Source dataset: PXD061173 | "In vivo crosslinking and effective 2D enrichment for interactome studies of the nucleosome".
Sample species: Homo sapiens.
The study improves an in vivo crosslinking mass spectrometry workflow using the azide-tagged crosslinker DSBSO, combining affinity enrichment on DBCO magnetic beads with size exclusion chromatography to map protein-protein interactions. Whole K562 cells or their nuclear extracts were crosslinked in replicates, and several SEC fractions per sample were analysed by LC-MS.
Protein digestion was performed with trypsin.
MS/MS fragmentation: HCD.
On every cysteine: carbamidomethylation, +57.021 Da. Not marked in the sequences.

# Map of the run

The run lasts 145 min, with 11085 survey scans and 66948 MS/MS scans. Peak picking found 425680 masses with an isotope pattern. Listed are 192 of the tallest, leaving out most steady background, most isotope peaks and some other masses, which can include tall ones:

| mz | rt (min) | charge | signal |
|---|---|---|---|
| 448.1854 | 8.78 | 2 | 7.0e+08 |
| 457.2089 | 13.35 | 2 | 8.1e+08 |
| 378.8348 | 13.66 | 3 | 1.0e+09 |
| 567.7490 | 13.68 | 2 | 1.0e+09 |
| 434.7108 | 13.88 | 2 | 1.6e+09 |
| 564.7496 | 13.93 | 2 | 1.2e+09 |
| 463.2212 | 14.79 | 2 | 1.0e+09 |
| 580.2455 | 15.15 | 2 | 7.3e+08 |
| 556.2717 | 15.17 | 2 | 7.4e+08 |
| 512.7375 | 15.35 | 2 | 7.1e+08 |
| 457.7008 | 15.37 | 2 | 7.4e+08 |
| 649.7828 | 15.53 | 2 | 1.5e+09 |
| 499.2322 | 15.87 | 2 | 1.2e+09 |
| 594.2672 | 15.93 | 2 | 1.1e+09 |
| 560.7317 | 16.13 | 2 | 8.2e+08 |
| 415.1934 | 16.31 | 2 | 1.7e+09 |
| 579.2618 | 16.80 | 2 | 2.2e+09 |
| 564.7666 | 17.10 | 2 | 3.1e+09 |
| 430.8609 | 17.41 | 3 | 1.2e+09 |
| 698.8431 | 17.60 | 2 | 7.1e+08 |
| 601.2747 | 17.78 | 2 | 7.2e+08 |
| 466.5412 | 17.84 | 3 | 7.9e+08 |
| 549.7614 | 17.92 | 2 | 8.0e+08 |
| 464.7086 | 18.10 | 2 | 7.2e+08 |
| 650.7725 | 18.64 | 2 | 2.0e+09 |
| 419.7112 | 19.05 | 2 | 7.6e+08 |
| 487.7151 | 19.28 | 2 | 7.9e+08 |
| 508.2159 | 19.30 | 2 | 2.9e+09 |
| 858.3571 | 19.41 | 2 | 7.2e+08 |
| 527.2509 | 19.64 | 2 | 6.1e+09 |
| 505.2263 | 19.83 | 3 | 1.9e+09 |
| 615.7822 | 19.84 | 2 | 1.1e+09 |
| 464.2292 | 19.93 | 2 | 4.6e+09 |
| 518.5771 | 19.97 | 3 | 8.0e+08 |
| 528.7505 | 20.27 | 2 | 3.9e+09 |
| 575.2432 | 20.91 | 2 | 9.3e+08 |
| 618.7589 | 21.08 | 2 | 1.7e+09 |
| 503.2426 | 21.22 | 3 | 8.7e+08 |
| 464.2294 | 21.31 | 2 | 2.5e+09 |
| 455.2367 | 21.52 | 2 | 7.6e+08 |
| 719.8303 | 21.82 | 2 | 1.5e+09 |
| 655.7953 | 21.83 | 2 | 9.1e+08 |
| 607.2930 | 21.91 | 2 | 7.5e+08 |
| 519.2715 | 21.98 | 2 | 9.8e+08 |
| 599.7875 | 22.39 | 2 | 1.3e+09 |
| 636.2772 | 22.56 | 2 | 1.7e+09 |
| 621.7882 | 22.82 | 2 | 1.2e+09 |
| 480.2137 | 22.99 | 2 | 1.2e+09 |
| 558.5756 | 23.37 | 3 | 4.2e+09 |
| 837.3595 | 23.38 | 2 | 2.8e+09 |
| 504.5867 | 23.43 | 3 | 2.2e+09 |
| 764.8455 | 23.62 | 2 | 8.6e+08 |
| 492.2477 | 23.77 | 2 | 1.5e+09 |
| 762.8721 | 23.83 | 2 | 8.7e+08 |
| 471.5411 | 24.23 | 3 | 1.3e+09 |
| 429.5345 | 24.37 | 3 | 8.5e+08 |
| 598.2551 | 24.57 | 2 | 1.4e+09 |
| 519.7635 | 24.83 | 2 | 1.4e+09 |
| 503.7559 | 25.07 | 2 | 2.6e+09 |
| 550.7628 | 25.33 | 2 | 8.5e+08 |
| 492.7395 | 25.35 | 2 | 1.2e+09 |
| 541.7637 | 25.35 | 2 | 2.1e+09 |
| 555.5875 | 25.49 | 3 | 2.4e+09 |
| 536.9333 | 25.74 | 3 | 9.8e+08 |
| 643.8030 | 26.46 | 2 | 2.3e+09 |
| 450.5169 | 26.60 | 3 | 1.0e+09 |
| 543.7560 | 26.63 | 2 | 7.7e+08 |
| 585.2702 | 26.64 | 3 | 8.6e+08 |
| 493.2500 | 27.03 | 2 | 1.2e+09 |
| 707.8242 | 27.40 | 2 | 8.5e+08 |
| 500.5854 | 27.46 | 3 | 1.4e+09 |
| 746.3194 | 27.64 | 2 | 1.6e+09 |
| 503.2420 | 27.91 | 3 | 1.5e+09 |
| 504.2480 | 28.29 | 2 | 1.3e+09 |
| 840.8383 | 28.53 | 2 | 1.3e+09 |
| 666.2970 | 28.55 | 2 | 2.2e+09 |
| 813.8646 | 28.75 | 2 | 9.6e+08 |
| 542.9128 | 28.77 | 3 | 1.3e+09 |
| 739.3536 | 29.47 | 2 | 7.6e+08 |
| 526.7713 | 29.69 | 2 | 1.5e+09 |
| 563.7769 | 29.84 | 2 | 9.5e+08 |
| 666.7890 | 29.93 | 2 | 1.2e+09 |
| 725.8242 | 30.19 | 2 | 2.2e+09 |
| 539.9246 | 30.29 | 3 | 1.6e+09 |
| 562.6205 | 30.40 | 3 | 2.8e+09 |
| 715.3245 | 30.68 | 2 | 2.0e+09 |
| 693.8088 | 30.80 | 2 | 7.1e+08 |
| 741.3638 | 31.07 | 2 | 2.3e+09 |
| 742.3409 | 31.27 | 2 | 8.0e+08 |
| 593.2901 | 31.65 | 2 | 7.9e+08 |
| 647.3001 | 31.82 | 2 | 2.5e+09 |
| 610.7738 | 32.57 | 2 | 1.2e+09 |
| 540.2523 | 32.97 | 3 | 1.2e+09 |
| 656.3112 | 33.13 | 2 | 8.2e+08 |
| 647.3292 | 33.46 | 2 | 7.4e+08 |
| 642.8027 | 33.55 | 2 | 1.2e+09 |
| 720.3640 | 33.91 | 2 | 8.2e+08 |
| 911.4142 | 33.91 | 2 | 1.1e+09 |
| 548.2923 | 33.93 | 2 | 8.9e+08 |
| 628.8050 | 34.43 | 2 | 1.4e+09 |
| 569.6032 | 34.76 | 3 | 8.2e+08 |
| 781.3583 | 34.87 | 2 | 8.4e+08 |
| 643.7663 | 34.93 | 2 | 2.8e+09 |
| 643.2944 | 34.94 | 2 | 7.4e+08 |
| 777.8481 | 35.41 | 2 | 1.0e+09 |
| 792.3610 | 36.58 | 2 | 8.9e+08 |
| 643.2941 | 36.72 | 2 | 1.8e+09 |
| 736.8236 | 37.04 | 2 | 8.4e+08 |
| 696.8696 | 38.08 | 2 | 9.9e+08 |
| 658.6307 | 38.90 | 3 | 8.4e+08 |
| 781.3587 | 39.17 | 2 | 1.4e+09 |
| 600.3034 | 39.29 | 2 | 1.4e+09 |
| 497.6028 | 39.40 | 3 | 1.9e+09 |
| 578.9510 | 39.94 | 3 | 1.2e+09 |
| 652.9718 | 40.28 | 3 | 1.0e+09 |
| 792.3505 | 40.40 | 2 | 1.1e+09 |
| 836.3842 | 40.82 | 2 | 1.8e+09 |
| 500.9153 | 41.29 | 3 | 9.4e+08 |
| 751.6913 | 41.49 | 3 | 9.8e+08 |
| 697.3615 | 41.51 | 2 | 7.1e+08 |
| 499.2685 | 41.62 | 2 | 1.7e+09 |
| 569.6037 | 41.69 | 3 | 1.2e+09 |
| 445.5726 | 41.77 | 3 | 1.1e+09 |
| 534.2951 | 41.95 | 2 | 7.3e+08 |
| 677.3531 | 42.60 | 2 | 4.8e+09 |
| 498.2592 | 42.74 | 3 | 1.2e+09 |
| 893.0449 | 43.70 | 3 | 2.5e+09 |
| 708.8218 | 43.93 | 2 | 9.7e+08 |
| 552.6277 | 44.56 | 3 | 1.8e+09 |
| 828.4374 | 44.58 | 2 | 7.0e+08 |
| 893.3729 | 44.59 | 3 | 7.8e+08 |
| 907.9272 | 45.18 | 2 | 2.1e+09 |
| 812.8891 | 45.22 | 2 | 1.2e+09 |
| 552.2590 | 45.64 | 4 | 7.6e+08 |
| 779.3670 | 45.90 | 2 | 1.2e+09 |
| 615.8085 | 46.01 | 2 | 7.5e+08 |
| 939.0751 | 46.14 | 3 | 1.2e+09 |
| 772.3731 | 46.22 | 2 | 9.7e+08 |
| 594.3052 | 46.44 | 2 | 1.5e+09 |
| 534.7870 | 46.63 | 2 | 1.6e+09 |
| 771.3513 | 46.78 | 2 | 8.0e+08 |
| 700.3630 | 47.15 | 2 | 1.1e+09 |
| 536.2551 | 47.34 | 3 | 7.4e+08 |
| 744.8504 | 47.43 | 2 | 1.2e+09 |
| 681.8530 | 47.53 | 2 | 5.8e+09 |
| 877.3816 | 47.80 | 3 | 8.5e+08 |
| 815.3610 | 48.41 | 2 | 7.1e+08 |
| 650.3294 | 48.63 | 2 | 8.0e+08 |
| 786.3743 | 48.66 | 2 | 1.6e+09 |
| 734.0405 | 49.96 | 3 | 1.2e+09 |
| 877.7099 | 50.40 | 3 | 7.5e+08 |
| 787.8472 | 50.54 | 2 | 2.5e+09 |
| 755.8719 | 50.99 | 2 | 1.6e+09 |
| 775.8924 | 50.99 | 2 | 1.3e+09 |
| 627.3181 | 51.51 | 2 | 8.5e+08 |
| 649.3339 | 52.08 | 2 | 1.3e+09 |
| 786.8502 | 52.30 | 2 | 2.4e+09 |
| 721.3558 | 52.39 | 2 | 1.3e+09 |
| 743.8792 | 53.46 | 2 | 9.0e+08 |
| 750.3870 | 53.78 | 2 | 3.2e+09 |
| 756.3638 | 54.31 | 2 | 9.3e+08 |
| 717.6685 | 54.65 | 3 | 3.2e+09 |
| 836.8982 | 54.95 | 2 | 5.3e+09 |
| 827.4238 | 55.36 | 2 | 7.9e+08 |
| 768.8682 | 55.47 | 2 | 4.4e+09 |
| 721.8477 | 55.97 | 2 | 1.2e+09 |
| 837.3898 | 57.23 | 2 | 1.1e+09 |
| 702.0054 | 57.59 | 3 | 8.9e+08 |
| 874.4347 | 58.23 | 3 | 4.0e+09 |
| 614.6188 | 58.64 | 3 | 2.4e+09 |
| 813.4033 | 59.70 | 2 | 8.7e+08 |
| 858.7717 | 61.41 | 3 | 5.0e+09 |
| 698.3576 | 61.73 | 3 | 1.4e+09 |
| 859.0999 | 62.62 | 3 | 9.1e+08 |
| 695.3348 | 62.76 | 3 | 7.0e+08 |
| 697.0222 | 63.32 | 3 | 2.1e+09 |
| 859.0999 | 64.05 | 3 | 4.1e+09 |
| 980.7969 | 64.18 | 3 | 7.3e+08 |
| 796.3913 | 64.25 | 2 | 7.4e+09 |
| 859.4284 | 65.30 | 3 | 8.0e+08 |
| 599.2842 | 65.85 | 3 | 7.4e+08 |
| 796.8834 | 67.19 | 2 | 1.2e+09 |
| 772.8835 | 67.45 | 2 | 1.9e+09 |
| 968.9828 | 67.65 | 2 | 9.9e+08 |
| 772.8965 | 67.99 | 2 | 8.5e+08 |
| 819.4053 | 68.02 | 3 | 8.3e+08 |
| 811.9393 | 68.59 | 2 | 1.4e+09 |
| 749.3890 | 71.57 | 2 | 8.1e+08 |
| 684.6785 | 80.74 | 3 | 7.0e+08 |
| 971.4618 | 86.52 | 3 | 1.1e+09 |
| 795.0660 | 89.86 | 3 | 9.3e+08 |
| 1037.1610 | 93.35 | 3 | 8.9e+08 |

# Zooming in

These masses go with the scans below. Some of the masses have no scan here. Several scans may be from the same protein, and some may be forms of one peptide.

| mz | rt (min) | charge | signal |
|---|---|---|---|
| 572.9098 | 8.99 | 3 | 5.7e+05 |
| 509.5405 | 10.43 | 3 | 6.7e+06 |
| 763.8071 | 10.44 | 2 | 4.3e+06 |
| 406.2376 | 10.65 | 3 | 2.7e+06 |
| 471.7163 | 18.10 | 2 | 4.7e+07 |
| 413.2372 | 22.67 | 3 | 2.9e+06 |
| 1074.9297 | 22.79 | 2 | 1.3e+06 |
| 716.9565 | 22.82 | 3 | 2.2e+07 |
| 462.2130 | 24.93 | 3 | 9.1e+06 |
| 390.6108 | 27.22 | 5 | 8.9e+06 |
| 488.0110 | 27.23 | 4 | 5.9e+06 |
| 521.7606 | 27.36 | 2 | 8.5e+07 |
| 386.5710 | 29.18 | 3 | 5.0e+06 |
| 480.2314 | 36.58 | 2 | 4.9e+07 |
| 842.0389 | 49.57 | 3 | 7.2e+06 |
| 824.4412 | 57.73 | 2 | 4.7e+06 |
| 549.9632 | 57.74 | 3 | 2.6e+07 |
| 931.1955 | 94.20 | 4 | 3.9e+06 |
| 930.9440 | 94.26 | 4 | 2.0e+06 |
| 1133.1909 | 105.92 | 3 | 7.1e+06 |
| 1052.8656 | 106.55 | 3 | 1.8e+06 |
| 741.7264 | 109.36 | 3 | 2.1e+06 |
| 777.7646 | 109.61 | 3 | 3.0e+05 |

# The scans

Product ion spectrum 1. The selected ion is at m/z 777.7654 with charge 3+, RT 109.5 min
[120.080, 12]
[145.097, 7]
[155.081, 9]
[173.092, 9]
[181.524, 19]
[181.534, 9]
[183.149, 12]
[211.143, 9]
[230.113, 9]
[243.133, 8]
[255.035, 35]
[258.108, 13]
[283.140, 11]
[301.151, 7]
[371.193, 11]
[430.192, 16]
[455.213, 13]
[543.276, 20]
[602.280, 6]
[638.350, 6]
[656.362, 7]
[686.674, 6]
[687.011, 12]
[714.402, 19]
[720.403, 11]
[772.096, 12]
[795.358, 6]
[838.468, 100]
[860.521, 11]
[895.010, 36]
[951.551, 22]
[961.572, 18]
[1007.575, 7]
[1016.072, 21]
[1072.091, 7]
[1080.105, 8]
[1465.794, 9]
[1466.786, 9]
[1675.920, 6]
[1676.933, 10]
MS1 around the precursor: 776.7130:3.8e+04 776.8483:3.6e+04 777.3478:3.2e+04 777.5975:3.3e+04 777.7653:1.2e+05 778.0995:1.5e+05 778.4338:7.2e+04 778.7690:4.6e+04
Suggested sequence: ATQELIPIEDFITPLKFLDK
Assignment confidence: 0.90
Protein: Large ribosomal subunit protein mL40 (MRPL40, Q9NQ50)
Fragment annotation: y14^2 (838.468) | y15^2 (895.010) | y16^2 (951.551) | y17^2 (1016.072) | b5 (543.276) | y8 (961.572) | b4 (430.192) | int(PIED) (455.213) | int(QE) (258.108) | int(IP-CO) (183.149) | parent-NH3^3 (772.096) | imm F (120.080) | b3-H2O (283.140) | y7 (860.521) | y18^3 (720.403) | int(QEL) (371.193) | y14 13C (1676.933) | int(TQ) (230.113) | y12 13C (1466.786) | b2-H2O (155.081) | b2 (173.092) | int(IP) (211.143) | y12 (1465.794) | y18^2 (1080.105) | int(EL) (243.133) | b6 (656.362) | a2 (145.097) | b3 (301.151) | int(PIEDF) (602.280) | b6-H2O (638.350) | y14 (1675.920)

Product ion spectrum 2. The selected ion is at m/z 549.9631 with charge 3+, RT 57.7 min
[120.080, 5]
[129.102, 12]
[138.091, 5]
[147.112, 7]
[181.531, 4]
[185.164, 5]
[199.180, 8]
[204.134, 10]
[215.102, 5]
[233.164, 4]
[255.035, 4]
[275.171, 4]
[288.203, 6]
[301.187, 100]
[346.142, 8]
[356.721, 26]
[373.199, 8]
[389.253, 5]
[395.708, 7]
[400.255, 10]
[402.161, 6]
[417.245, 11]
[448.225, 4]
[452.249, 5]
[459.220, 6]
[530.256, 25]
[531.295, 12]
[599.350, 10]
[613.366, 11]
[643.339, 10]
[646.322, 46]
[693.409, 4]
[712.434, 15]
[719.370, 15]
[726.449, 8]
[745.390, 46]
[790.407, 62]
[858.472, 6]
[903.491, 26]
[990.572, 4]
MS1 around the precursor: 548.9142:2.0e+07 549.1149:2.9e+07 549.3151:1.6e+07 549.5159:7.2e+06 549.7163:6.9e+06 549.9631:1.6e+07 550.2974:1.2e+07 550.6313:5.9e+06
Suggested sequence: FLKSGDAAIVDMVPGK
Assignment confidence: 0.99
Protein: Elongation factor 1-alpha 1 (EEF1A1, P68104) (or a close relative)
Fragment annotation: y3 (301.187) | b8 (790.407) | y7 (745.390) | y6 (646.322) | b9 (903.491) | b7 (719.370) | y5 (531.295) | y1-H2O (129.102) | y2 (204.134) | y4 (400.255) | y7^2 (373.199) | int(VDM) (346.142) | b8^2 (395.708) | y1 (147.112) | y8 (858.472) | int(VD) (215.102) | imm F (120.080) | b9^2 (452.249) | b3 (389.253) | a2 (233.164)

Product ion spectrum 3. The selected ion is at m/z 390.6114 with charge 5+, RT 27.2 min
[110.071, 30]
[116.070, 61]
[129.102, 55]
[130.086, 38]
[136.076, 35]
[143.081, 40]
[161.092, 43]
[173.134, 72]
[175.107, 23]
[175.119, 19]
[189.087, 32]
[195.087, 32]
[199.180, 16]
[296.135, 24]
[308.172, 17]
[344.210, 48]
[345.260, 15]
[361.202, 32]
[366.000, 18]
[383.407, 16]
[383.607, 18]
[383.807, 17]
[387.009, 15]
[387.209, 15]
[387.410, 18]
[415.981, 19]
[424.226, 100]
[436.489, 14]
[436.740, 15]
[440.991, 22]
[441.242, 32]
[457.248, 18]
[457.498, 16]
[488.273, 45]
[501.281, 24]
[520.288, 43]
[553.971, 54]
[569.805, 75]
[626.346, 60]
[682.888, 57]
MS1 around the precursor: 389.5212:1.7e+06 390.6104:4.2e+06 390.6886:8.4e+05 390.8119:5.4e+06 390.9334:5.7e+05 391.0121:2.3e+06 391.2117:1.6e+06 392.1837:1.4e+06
Suggested sequence: STTTGHLIYKCGGIDK[Trimethyl]R
Assignment confidence: 0.90
Protein: Elongation factor 1-alpha 1 (EEF1A1, P68104) (or a close relative)
Fragment annotation: y7^2 (424.226) | y9^2 (569.805) | y2^2 (173.134) | y10^2 (626.346) | y11^2 (682.888) | y14^3 (553.971) | y6^2 (344.210) | y8^2 (488.273) | y13^3 (520.288) | a2 (161.092) | imm Y (136.076) | int(GH) (195.087) | b2 (189.087) | imm H (110.071) | y12^3 (501.281) | int(TGH) (296.135) | y1 (175.119) | parent-NH3^5 13C (387.410) | int(GHL) (308.172) | y2 (345.260) | parent-NH3^5 (387.209) | parent-H2O^5 (387.009)

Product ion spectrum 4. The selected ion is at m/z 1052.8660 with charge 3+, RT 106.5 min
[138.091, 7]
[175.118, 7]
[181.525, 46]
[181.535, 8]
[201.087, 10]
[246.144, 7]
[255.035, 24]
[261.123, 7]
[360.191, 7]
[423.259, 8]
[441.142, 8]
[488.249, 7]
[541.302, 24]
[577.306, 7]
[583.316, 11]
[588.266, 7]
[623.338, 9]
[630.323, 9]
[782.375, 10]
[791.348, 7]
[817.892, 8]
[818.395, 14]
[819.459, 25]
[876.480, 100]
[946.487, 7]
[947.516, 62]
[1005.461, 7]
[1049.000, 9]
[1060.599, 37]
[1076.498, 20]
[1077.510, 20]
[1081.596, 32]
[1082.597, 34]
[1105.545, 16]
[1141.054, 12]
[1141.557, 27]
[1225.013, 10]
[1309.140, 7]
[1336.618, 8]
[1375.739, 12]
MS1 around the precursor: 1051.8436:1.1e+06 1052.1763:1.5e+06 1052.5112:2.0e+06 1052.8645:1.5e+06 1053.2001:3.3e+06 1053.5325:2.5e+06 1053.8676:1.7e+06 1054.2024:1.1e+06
Suggested sequence: GYADSPSKAGAAPYVQAFDSLLAGPVAEYLK
Assignment confidence: 0.90
Protein: Adenylyl cyclase-associated protein 1 (CAP1, Q01518)
Fragment annotation: y8 (876.480) | y9 (947.516) | y10 (1060.599) | b23^2 13C (1141.557) | y7 (819.459) | b12 13C (1077.510) | b12 (1076.498) | b22^2 (1105.545) | b17^2 13C (818.395) | b23^2 (1141.054) | y13 (1375.739) | int(AE) (201.087) | b16^2 (782.375) | b21^2 (1049.000) | y5 (623.338) | b17^2 (817.892) | b14 (1336.618) | y3 (423.259) | b11 (1005.461) | int(PY) (261.123) | int(PYV) (360.191) | int(PYVQ) (488.249)

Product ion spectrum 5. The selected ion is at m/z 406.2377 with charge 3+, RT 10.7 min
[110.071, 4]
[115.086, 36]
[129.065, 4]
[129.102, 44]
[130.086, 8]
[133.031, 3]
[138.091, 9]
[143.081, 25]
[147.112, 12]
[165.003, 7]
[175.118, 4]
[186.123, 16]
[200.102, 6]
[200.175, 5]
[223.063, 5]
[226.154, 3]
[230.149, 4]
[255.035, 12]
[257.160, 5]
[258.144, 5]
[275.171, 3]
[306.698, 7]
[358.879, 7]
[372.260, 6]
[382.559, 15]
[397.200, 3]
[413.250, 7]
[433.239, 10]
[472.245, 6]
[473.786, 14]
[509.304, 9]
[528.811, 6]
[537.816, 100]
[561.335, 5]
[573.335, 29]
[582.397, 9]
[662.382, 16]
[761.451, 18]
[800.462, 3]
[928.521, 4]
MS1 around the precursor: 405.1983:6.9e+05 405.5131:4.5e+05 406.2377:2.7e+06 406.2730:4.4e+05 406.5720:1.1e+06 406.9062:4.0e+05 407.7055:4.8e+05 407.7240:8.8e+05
Suggested sequence: AAGAGKVTKSAQK
Assignment confidence: 0.99
Protein: Elongation factor 1-alpha 1 (EEF1A1, P68104) (or a close relative)
Fragment annotation: y11^2 (537.816) | y1-H2O (129.102) | a2 (115.086) | y12^2 (573.335) | b2 (143.081) | y7 (761.451) | int(GK) (186.123) | y6 (662.382) | y12^3 (382.559) | y9^2 (473.786) | y1 (147.112) | y4 (433.239) | y10^2 (509.304) | y2^2 (138.091) | y1-NH3 (130.086) | y11^3 (358.879) | y11-H2O^2 (528.811) | b3 (200.102) | y5 (561.335) | y2-H2O (257.160) | y2-NH3 (258.144) | int(AG) (129.065) | int(TK) (230.149) | y2 (275.171)

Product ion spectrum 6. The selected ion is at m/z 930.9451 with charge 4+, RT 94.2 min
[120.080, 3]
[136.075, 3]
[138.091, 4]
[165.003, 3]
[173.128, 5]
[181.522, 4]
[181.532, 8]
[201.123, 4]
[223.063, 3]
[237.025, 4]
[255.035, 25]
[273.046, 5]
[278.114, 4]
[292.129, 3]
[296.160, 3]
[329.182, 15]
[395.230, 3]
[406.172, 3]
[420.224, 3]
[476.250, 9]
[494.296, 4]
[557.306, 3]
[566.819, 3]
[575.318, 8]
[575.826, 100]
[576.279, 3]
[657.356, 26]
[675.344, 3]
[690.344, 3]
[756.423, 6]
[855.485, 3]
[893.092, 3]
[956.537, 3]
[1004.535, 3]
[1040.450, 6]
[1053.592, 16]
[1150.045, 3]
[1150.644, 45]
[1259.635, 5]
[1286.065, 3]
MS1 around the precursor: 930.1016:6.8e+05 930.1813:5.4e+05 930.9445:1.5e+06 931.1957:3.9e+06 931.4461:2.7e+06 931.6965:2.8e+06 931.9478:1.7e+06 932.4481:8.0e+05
Suggested sequence: RT[Phospho]IQFVDWCPT[Phospho]GFKVGINYQPPTVVPGGDLAK
Assignment confidence: 0.35
Runners-up: none of these [0.65]
Protein: Tubulin alpha-1A chain (TUBA1A, Q71U36) (or a close relative), if the peptide is right
Fragment annotation: y12^2 (575.826) | y12 (1150.644) | y7 (657.356) | y11 (1053.592) | y7^2 (329.182) | y8 (756.423) | int(PPTVV) (494.296) | y2-NH3 (201.123) | int(NY) (278.114) | y12-H2O^2 (566.819) | int(PPT) (296.160) | int(NYQ) (406.172) | y9 (855.485) | b20^2 (1286.065) | int(YQ) (292.129) | imm Y (136.075) | int(PPTV) (395.230) | y10 (956.537) | imm F (120.080)

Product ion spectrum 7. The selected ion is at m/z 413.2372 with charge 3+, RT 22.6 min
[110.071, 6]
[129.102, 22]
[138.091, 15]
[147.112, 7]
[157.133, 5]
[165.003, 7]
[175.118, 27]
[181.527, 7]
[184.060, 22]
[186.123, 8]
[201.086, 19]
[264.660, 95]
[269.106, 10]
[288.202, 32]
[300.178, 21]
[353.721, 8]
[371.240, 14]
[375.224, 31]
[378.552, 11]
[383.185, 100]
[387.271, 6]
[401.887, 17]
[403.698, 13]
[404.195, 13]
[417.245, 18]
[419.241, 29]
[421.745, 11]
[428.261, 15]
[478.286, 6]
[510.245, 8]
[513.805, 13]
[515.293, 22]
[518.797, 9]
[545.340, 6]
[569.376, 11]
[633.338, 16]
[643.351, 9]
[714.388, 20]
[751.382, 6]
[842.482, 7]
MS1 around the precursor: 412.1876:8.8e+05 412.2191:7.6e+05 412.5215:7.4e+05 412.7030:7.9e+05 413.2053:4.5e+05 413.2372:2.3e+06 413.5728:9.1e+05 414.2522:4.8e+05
Suggested sequence: NPALKAQSGPVR
Assignment confidence: 0.99
Protein: Adenylyl cyclase-associated protein 1 (CAP1, Q01518)
Fragment annotation: y11^3 (375.224) | y1 (175.118) | y5 (515.293) | y7 (714.388) | y4 (428.261) | y3 (371.240) | y10^2 (513.805) | y8^2 (421.745) | y6 (643.351) | y3^2 (186.123) | y8 (842.482) | y9^2 (478.286)

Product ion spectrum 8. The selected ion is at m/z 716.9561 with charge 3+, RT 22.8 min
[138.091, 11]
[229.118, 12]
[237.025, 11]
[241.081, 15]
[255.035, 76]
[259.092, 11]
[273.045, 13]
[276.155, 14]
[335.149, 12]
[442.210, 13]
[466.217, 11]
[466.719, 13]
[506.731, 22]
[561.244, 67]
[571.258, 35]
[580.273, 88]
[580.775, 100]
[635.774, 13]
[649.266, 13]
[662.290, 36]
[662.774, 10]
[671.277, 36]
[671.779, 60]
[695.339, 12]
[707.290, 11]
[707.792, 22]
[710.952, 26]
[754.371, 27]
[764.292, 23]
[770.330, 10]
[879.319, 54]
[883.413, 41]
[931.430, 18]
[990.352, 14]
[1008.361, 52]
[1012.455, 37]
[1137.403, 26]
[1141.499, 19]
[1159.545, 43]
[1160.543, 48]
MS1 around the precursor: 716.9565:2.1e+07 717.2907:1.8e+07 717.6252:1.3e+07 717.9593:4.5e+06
Suggested sequence: LPREEEEEEEDDDEEEK
Assignment confidence: 0.99
Protein: Protein phosphatase 1F (PPM1F, P49593)
Fragment annotation: y7 (879.319) | y8 (1008.361) | b7 (883.413) | b8 (1012.455) | b9^2 (571.258) | b6 (754.371) | y9 (1137.403) | parent-H2O^3 (710.952) | y6 (764.292) | b8^2 (506.731) | b9 (1141.499) | y2 (276.155) | y8-H2O (990.352) | b7^2 (442.210) | b10^2 (635.774) | y5 (649.266) | int(PREEEE) (770.330)

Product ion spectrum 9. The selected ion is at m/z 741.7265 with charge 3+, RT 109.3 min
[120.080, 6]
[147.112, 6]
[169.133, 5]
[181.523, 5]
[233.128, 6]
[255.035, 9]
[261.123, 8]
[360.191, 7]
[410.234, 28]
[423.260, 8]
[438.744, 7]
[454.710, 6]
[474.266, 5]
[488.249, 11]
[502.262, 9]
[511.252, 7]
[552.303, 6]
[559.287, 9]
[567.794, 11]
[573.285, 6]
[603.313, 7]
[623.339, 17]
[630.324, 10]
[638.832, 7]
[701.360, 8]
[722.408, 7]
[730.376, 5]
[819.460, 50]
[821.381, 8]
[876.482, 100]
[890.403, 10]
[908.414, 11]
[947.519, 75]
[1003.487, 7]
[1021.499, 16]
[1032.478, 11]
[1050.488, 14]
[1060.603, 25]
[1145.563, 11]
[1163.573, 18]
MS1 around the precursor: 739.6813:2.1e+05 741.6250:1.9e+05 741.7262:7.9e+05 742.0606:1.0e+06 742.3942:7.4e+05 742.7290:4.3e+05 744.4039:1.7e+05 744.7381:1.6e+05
Against scan 4, this peptide measures about 933.42 Da lighter. The peaks in common include scan 4's y3, y5, y7, y8, y9 and y10.
Suggested sequence: AAPYVQAFDSLLAGPVAEYLK
Assignment confidence: 0.99
Protein: Adenylyl cyclase-associated protein 1 (CAP1, Q01518)
Fragment annotation: y8 (876.482) | y9 (947.519) | y7 (819.460) | y7^2 (410.234) | y10 (1060.603) | b11 (1163.573) | y5 (623.339) | b10 (1050.488) | b10-H2O (1032.478) | int(PYVQ) (488.249) | b11-H2O (1145.563) | b6 (630.324) | b5 (502.262) | int(PYVQA) (559.287) | y3 (423.260) | int(PY) (261.123) | b7 (701.360) | int(PYV) (360.191) | y8^2 (438.744) | y6 (722.408) | imm F (120.080) | y4 (552.303) | int(PY-CO) (233.128) | y1 (147.112) | y9^2 (474.266)

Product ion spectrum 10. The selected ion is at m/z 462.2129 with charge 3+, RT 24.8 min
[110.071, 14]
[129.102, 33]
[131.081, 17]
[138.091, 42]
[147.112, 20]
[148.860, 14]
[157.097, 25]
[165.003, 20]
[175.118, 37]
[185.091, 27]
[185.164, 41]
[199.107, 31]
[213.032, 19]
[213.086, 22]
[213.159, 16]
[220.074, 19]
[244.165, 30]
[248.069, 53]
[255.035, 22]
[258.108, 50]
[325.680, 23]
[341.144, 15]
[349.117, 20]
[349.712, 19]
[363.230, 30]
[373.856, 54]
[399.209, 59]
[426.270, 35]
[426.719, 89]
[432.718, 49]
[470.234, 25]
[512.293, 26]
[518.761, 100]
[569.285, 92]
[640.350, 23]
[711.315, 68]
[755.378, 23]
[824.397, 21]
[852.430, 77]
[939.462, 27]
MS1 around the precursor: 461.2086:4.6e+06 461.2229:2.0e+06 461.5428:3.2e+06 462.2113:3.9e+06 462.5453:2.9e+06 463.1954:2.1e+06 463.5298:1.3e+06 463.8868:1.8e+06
Suggested sequence: SCTPSPDQISHR
Assignment confidence: 0.99
Protein: Zinc finger CCCH-type antiviral protein 1 (ZC3HAV1, Q7Z2W4)
Fragment annotation: y9^2 (518.761) | y10^2 (569.285) | y7^2 (426.719) | y7 (852.430) | y3 (399.209) | b2 (248.069) | y1 (175.118) | int(TP) (199.107) | int(PS) (185.091) | y8 (939.462) | y4 (512.293) | y8^2 (470.234) | int(PS-CO) (157.097) | y6 (755.378) | y5 (640.350) | int(PD) (213.086) | b3 (349.117) | a2 (220.074) | int(PDQ) (341.144) | imm H (110.071)

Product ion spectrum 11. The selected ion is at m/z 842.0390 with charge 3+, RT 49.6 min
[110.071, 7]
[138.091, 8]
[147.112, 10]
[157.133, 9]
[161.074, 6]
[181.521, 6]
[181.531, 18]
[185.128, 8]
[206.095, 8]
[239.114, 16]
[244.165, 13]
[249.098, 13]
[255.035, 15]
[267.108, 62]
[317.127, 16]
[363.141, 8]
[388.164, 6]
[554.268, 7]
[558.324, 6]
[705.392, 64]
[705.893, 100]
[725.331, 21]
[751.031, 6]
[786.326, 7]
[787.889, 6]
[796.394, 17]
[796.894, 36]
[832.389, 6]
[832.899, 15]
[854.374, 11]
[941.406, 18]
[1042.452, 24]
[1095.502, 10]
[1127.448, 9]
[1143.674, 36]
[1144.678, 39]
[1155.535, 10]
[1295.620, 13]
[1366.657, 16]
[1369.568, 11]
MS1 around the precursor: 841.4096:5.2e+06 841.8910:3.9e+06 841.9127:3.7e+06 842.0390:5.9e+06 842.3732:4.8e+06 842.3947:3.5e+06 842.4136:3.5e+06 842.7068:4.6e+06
Suggested sequence: AIEEEGGDPDNIELTVSTDT[Phospho]PNK
Assignment confidence: 0.25
Runners-up: AIEEEGGDPDNIELTVS[Phospho]TDTPNK [0.10]; AIEEEGGDPDNIELTVST[Phospho]DTPNK [0.05]; none of these [0.60]
Positional isomers that this scan does not fully resolve.
Protein: SAFB-like transcription modulator (SLTM, Q9NWH9), if the peptide is right
Fragment annotation for the leading candidate: y9 (1042.452) | y8 (941.406) | b13 (1369.568) | y10 (1155.535) | y1 (147.112) | b11 (1127.448) | a2 (157.133) | b2 (185.128)

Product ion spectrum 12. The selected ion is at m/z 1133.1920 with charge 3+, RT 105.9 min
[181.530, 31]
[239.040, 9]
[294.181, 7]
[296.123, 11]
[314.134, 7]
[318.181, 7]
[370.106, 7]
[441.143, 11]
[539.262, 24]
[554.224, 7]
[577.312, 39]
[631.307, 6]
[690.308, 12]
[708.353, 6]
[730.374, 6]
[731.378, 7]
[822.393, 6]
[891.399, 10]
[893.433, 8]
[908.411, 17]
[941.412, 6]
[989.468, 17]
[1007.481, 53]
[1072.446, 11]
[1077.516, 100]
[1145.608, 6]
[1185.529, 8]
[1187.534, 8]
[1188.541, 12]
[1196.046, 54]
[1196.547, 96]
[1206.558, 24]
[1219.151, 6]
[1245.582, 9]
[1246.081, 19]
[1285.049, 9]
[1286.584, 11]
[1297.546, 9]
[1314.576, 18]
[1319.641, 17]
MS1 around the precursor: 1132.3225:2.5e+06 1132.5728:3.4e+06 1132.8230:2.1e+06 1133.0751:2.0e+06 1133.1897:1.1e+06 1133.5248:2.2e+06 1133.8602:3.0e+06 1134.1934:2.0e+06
Suggested sequence: YNPDTVAFVPISGWNGDNMLEPSANMPWFK
Assignment confidence: 0.90
Protein: Elongation factor 1-alpha 1 (EEF1A1, P68104) (or a close relative)
Fragment annotation: y9 (1077.516) | y21^2 13C (1196.547) | y21^2 (1196.046) | b9 (1007.481) | y4 (577.312) | y10 (1206.558) | y9^2 (539.262) | y22^2 13C (1246.081) | b9-H2O (989.468) | b8 (908.411) | y11 (1319.641) | y10-H2O (1188.541) | b6 (690.308) | int(PDT-H2O) (296.123) | y22^2 (1245.582) | y21-NH3^2 (1187.534) | y7 (893.433) | int(PDT) (314.134) | int(VAF) (318.181) | y2 (294.181) | y5 (708.353) | int(PDTVAF) (631.307) | y6 (822.393)

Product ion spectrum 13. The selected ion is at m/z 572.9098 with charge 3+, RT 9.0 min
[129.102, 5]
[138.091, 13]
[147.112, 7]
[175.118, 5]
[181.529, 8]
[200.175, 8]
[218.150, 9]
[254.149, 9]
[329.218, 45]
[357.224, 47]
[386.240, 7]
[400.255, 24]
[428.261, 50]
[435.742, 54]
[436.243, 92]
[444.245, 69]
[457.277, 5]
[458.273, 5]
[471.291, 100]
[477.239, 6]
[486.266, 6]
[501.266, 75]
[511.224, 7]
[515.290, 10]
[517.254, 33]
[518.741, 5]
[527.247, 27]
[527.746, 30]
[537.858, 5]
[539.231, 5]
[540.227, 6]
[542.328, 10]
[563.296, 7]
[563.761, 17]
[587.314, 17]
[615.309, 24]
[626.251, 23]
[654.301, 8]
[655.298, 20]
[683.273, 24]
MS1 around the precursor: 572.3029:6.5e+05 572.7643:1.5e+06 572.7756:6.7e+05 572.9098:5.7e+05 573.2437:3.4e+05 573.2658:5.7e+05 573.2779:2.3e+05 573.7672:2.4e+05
Suggested sequence: VSDSGSHSGSDSHSGASR
Assignment confidence: 0.60
Runners-up: none of these [0.40]
Protein: AP-4 complex accessory subunit Tepsin (TEPSIN, Q96N21), if the peptide is right
Fragment annotation: y5 (477.239) | y1 (175.118)

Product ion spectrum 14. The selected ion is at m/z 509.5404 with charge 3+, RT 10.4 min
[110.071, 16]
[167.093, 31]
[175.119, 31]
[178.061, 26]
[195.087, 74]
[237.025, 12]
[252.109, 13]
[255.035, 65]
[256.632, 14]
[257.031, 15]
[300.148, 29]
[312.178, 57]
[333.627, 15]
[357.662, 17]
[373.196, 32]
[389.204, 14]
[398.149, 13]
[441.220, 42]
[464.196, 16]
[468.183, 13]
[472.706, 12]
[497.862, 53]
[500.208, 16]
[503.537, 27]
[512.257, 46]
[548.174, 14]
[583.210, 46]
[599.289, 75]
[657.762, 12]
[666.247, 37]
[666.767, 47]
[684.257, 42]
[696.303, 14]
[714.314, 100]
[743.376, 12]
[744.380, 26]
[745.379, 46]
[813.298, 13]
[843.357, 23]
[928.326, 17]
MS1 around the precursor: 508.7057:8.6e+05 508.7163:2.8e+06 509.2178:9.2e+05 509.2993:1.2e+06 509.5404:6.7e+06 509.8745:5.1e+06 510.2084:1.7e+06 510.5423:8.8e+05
Suggested sequence: GHGSEDTEDSAEHR
Assignment confidence: 0.99
Protein: Sarcoplasmic reticulum histidine-rich calcium-binding protein (HRC, P23327)
Fragment annotation: y6 (714.314) | y5 (599.289) | b2 (195.087) | y2 (312.178) | y12^2 (666.767) | b6 (583.210) | y4 (512.257) | b7 (684.257) | y3 (441.220) | b7-H2O (666.247) | a2 (167.093) | y1 (175.119) | y5^2 (300.148) | parent-H2O^3 (503.537) | y7 (843.357) | y6^2 (357.662) | b9 (928.326) | y8-NH3^2 (464.196) | imm H (110.071) | b7-H2O^2 (333.627) | y6-H2O (696.303) | y4^2 (256.632) | b8 (813.298) | b8-H2O^2 (398.149) | b5 (468.183) | b3 (252.109) | y12-H2O^2 (657.762) | y8^2 (472.706)

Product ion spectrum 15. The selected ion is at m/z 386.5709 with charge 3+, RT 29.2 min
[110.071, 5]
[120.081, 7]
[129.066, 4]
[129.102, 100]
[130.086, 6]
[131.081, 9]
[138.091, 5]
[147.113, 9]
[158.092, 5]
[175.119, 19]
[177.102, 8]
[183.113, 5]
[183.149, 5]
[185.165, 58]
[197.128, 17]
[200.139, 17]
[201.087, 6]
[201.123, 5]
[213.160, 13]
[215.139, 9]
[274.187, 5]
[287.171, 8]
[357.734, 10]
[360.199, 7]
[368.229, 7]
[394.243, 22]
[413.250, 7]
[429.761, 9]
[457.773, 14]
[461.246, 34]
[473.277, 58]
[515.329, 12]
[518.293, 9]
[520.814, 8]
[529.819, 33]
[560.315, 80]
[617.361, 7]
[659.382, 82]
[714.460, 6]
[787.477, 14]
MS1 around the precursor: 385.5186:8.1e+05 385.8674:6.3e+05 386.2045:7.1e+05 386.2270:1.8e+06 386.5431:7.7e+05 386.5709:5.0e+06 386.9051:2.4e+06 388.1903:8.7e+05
Suggested sequence: VLSAKVVTNAR
Assignment confidence: 0.99
Protein: SAFB-like transcription modulator (SLTM, Q9NWH9)
Fragment annotation: y6 (659.382) | y5 (560.315) | a2 (185.165) | y9^2 (473.277) | y4 (461.246) | y10^2 (529.819) | y7^2 (394.243) | y1 (175.119) | int(AK) (200.139) | y7 (787.477) | b2 (213.160) | y8^2 (429.761) | int(SAK) (287.171) | y10-H2O^2 (520.814) | y3 (360.199) | int(LS) (201.123) | int(LS-H2O) (183.113) | y1-NH3 (158.092)

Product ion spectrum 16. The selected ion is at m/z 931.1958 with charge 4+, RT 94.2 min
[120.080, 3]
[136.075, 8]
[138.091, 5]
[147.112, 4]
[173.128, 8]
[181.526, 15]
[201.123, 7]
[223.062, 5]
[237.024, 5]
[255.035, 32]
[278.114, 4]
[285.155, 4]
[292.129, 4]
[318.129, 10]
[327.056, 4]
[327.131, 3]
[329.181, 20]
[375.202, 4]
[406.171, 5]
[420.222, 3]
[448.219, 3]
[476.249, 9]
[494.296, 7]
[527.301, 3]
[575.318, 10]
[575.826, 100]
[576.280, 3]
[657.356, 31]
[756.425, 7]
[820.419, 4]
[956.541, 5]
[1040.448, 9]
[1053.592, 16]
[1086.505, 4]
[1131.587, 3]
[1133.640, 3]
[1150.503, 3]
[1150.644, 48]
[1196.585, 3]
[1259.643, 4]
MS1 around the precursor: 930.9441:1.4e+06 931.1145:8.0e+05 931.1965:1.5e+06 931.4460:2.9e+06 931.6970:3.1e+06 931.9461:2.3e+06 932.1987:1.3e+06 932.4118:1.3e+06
Suggested sequence: RT[Phospho]IQFVDWCPT[Phospho]GFKVGINYQPPTVVPGGDLAK with an M+1 precursor
Assignment confidence: 0.50
Runners-up: RTIQFVDWCPT[Phospho]GFKVGINY[Phospho]QPPTVVPGGDLAK with an M+1 precursor [0.05]; none of these [0.45]
Positional isomers that this scan does not fully resolve.
Protein: Tubulin alpha-1A chain (TUBA1A, Q71U36) (or a close relative), if the peptide is right
Fragment annotation for the leading candidate: y12^2 (575.826) | y12 (1150.644) | y7 (657.356) | y7^2 (329.181) | y11 (1053.592) | imm Y (136.075) | int(PPTVV) (494.296) | y8 (756.425) | y2-NH3 (201.123) | y10 (956.541) | int(NYQ) (406.171) | int(GIN) (285.155) | y1 (147.112) | int(YQ) (292.129) | int(NY) (278.114) | int(QFV) (375.202) | int(PGGD) (327.131) | y11^2 (527.301) | int(GINY) (448.219) | imm F (120.080)

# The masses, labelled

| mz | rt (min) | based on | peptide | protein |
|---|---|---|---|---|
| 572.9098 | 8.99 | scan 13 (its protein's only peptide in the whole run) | VSDSGSHSGSDSHSGASR (uncertain) | TEPSIN, if the peptide is right (rests on one peptide) |
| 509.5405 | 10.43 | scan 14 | GHGSEDTEDSAEHR | HRC |
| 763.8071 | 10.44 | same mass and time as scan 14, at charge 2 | GHGSEDTEDSAEHR | HRC |
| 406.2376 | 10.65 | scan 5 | AAGAGKVTKSAQK | EEF1A1 (or a close relative) |
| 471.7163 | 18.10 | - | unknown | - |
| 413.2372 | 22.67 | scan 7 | NPALKAQSGPVR | CAP1 |
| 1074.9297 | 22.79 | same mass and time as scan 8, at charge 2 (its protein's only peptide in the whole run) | LPREEEEEEEDDDEEEK | PPM1F (rests on one peptide) |
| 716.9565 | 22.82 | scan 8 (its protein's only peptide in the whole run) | LPREEEEEEEDDDEEEK | PPM1F (rests on one peptide) |
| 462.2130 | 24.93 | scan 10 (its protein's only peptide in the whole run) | SCTPSPDQISHR | ZC3HAV1 (rests on one peptide) |
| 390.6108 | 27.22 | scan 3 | STTTGHLIYKCGGIDK[Trimethyl]R | EEF1A1 (or a close relative) |
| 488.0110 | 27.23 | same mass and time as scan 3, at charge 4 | STTTGHLIYKCGGIDK[Trimethyl]R | EEF1A1 (or a close relative) |
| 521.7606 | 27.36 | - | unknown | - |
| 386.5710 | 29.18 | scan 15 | VLSAKVVTNAR | SLTM |
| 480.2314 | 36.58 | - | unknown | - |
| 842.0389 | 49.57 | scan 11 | AIEEEGGDPDNIELTVSTDT[Phospho]PNK (only a guess) | SLTM, if the peptide is right |
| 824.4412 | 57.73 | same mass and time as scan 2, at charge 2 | FLKSGDAAIVDMVPGK | EEF1A1 (or a close relative) |
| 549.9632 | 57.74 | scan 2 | FLKSGDAAIVDMVPGK | EEF1A1 (or a close relative) |
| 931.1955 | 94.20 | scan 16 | RT[Phospho]IQFVDWCPT[Phospho]GFKVGINYQPPTVVPGGDLAK with an M+1 precursor (only a guess) | TUBA1A (or a close relative), if the peptide is right |
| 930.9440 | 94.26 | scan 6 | RT[Phospho]IQFVDWCPT[Phospho]GFKVGINYQPPTVVPGGDLAK (only a guess) | TUBA1A (or a close relative), if the peptide is right |
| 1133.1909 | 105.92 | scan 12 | YNPDTVAFVPISGWNGDNMLEPSANMPWFK | EEF1A1 (or a close relative) |
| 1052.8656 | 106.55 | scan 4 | GYADSPSKAGAAPYVQAFDSLLAGPVAEYLK | CAP1 |
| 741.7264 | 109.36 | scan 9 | AAPYVQAFDSLLAGPVAEYLK | CAP1 |
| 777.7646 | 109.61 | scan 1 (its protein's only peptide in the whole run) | ATQELIPIEDFITPLKFLDK | MRPL40 (rests on one peptide) |

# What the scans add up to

- Scans 2, 3, 5 and 12: 4 peptides of Elongation factor 1-alpha 1 (EEF1A1, P68104). These scans cover residues 21-37, 183-212, 393-408 and 445-457 of its 462 residues. Each could also come from a close relative.
- Scans 4, 7 and 9: 3 peptides of Adenylyl cyclase-associated protein 1 (CAP1, Q01518). These scans cover residues 30-60 and 283-294 of its 475 residues.